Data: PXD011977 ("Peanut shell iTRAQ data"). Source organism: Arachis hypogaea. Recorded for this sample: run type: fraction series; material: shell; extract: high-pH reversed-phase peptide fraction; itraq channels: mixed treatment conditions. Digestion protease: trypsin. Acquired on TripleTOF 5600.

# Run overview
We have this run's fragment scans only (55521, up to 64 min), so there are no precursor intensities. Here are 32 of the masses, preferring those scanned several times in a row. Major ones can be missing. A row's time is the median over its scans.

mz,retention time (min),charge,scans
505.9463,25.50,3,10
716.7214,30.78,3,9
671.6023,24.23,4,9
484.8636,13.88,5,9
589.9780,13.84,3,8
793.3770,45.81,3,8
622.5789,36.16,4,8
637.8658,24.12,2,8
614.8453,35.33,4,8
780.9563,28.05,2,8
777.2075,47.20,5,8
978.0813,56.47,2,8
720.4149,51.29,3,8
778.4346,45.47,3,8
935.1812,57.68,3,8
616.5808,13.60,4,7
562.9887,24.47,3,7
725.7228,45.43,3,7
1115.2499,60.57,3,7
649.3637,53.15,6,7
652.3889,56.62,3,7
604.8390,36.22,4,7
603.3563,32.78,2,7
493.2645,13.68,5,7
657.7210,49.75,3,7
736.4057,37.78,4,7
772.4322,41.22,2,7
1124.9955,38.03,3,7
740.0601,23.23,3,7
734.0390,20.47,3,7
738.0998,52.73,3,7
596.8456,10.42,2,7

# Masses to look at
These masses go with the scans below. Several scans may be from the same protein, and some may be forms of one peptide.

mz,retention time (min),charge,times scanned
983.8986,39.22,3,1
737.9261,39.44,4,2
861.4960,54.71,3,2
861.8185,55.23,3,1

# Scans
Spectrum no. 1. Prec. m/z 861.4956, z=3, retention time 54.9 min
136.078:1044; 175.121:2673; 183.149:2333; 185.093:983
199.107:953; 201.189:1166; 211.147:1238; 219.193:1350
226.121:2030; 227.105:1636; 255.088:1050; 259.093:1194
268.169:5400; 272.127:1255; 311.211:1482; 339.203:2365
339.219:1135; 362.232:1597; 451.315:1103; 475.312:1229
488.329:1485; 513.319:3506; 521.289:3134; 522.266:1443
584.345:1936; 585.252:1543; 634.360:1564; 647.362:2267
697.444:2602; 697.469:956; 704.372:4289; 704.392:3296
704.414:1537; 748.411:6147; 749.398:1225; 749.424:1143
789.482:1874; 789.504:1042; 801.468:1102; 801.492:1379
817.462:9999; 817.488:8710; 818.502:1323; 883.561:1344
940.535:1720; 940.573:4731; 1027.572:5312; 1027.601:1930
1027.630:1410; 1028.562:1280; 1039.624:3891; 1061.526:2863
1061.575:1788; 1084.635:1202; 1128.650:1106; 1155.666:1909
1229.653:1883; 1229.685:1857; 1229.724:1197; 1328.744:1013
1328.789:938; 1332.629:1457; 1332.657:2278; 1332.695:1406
Matched peaks: 175.121 [y1+]; 513.319 [y5+]; 584.345 [y6+]; 697.444 [y7+]; 883.561 [y9+]; 940.573 [y10+]; 1039.624 [y11+]; 817.462 [y17-H2O++]; 226.121 [internal-APG]; 272.127 [internal-VGD]; 339.203 [internal-LAPG]
Peptide call: [+304.2054]-TNLNPSEVGDIVVGSVLAPGALR
Probability: 0.90
From: acetyl-CoA C-acyltransferase (PKT, A0A0R4UXQ1)

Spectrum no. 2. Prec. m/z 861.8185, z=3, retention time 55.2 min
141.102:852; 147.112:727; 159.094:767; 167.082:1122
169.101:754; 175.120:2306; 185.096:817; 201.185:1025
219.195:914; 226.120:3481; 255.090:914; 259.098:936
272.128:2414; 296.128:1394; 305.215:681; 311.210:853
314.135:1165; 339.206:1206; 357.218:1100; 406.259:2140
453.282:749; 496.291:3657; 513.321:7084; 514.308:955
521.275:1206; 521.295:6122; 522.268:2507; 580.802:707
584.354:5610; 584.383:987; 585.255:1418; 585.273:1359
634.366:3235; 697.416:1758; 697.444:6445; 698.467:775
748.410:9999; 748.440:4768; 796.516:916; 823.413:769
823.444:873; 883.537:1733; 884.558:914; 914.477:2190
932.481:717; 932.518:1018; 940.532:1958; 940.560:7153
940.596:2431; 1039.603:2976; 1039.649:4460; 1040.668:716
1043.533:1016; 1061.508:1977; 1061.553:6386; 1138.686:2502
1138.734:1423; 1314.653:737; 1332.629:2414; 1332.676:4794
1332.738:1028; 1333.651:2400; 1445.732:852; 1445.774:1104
Compared with scan 1, the neutral mass is about 0.97 Da heavier. Recurring here: scan 1's y1+, y5+, y6+, y7+ and y10+.
Matched peaks: 175.120 [y1+]; 513.321 [y5+]; 584.354 [y6+]; 697.444 [y7+]; 796.516 [y8+]; 883.537 [y9+]; 940.560 [y10+]; 1138.686 [y12+]; 406.259 [b1+]; 521.295 [b2+]; 634.366 [b3+]; 748.410 [b4+]; 932.481 [b6+]; 1061.553 [b7+]; 1332.676 [b10+]; 1445.732 [b11+]; 496.291 [y5-NH3+]; 914.477 [b6-H2O+]; 1043.533 [b7-H2O+]; 1314.653 [b10-H2O+]; 226.120 [internal-APG]; 296.128 [internal-PSE-H2O]; 314.135 [internal-PSE]; 339.206 [internal-LAPG]; 585.255 [internal-PSEVGD]; 305.215 [cleaved tag]
Peptide call: [+304.2054]-TN[+0.9840]LNPSEVGDIVVGSVLAPGALR
Probability: 0.98
From: acetyl-CoA C-acyltransferase (PKT, A0A0R4UXQ1)

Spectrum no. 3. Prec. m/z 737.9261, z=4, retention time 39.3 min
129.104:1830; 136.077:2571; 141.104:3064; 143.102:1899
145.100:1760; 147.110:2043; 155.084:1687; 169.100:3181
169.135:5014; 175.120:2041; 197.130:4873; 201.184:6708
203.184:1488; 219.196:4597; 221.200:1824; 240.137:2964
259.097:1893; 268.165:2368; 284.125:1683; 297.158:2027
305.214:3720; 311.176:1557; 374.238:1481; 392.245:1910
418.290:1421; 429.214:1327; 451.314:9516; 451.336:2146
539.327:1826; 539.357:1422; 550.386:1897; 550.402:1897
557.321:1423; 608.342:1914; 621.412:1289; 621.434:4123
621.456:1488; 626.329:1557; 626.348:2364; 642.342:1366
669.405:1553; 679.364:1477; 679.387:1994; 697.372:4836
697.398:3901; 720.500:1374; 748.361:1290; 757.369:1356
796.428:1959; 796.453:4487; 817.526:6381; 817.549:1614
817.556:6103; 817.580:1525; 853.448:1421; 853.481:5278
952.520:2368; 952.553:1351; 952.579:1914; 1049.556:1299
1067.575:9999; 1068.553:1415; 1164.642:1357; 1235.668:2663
Matched peaks: 451.314 [y1+]; 550.386 [y2+]; 621.434 [y3+]; 720.500 [y4+]; 817.549 [y5+]; 392.245 [b1+]; 539.327 [b2+]; 626.348 [b3+]; 697.372 [b4+]; 796.453 [b5+]; 853.481 [b6+]; 952.553 [b7+]; 1067.575 [b8+]; 1164.642 [b9+]; 1235.668 [b10+]; 608.342 [b3-H2O+]; 679.364 [b4-H2O+]; 1049.556 [b8-H2O+]; 240.137 [internal-PAA]; 268.165 [internal-PVA]; 284.125 [internal-DPA]; 297.158 [internal-GPAA]; 305.214 [cleaved tag]
Peptide call: [+304.2054]-SFSAVGVDPAIM[+15.9949]GVGPAAAIPVAVK[+304.2054]
Probability: 0.99
From: acetyl-CoA C-acyltransferase (PKT, A0A0R4UXQ1)

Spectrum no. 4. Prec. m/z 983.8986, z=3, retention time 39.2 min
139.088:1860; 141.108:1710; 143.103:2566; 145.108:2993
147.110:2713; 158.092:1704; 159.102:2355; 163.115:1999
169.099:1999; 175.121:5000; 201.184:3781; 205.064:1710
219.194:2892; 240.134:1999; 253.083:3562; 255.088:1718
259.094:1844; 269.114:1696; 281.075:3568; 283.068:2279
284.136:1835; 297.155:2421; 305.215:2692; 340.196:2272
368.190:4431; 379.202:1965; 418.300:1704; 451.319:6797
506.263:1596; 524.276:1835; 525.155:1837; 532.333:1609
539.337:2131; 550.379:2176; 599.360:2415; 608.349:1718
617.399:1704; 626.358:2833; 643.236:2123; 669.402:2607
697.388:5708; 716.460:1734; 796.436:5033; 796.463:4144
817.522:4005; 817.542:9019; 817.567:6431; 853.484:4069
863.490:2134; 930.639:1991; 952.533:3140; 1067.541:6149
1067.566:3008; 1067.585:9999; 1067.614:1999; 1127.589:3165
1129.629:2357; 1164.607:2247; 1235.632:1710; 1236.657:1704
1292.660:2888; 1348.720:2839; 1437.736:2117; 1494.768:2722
Matched peaks: 451.319 [y1+]; 550.379 [y2+]; 817.542 [y5+]; 930.639 [y6+]; 697.388 [b4+]; 796.463 [b5+]; 853.484 [b6+]; 952.533 [b7+]; 1067.566 [b8+]; 1164.607 [b9+]; 1348.720 [b11+]; 240.134 [internal-PAA]; 297.155 [internal-GPAA]; 305.215 [cleaved tag]
Peptide call: [+304.2054]-SFSAVGVDPAIM[+15.9949]GVGPAAAIPVAVK[+304.2054] via the M+1 peak
Probability: 0.90
From: acetyl-CoA C-acyltransferase (PKT, A0A0R4UXQ1)

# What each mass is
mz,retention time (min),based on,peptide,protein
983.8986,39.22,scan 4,[+304.2054]-SFSAVGVDPAIM[+15.9949]GVGPAAAIPVAVK[+304.2054] via the M+1 peak,PKT
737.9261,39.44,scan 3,[+304.2054]-SFSAVGVDPAIM[+15.9949]GVGPAAAIPVAVK[+304.2054],PKT
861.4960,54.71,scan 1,[+304.2054]-TNLNPSEVGDIVVGSVLAPGALR,PKT
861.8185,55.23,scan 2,[+304.2054]-TN[+0.9840]LNPSEVGDIVVGSVLAPGALR,PKT

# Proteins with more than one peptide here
- Scans 1, 2, 3 and 4: 2 peptides of acetyl-CoA C-acyltransferase (PKT, A0A0R4UXQ1). These scans cover residues 91-113 and 323-347 of its 463 residues.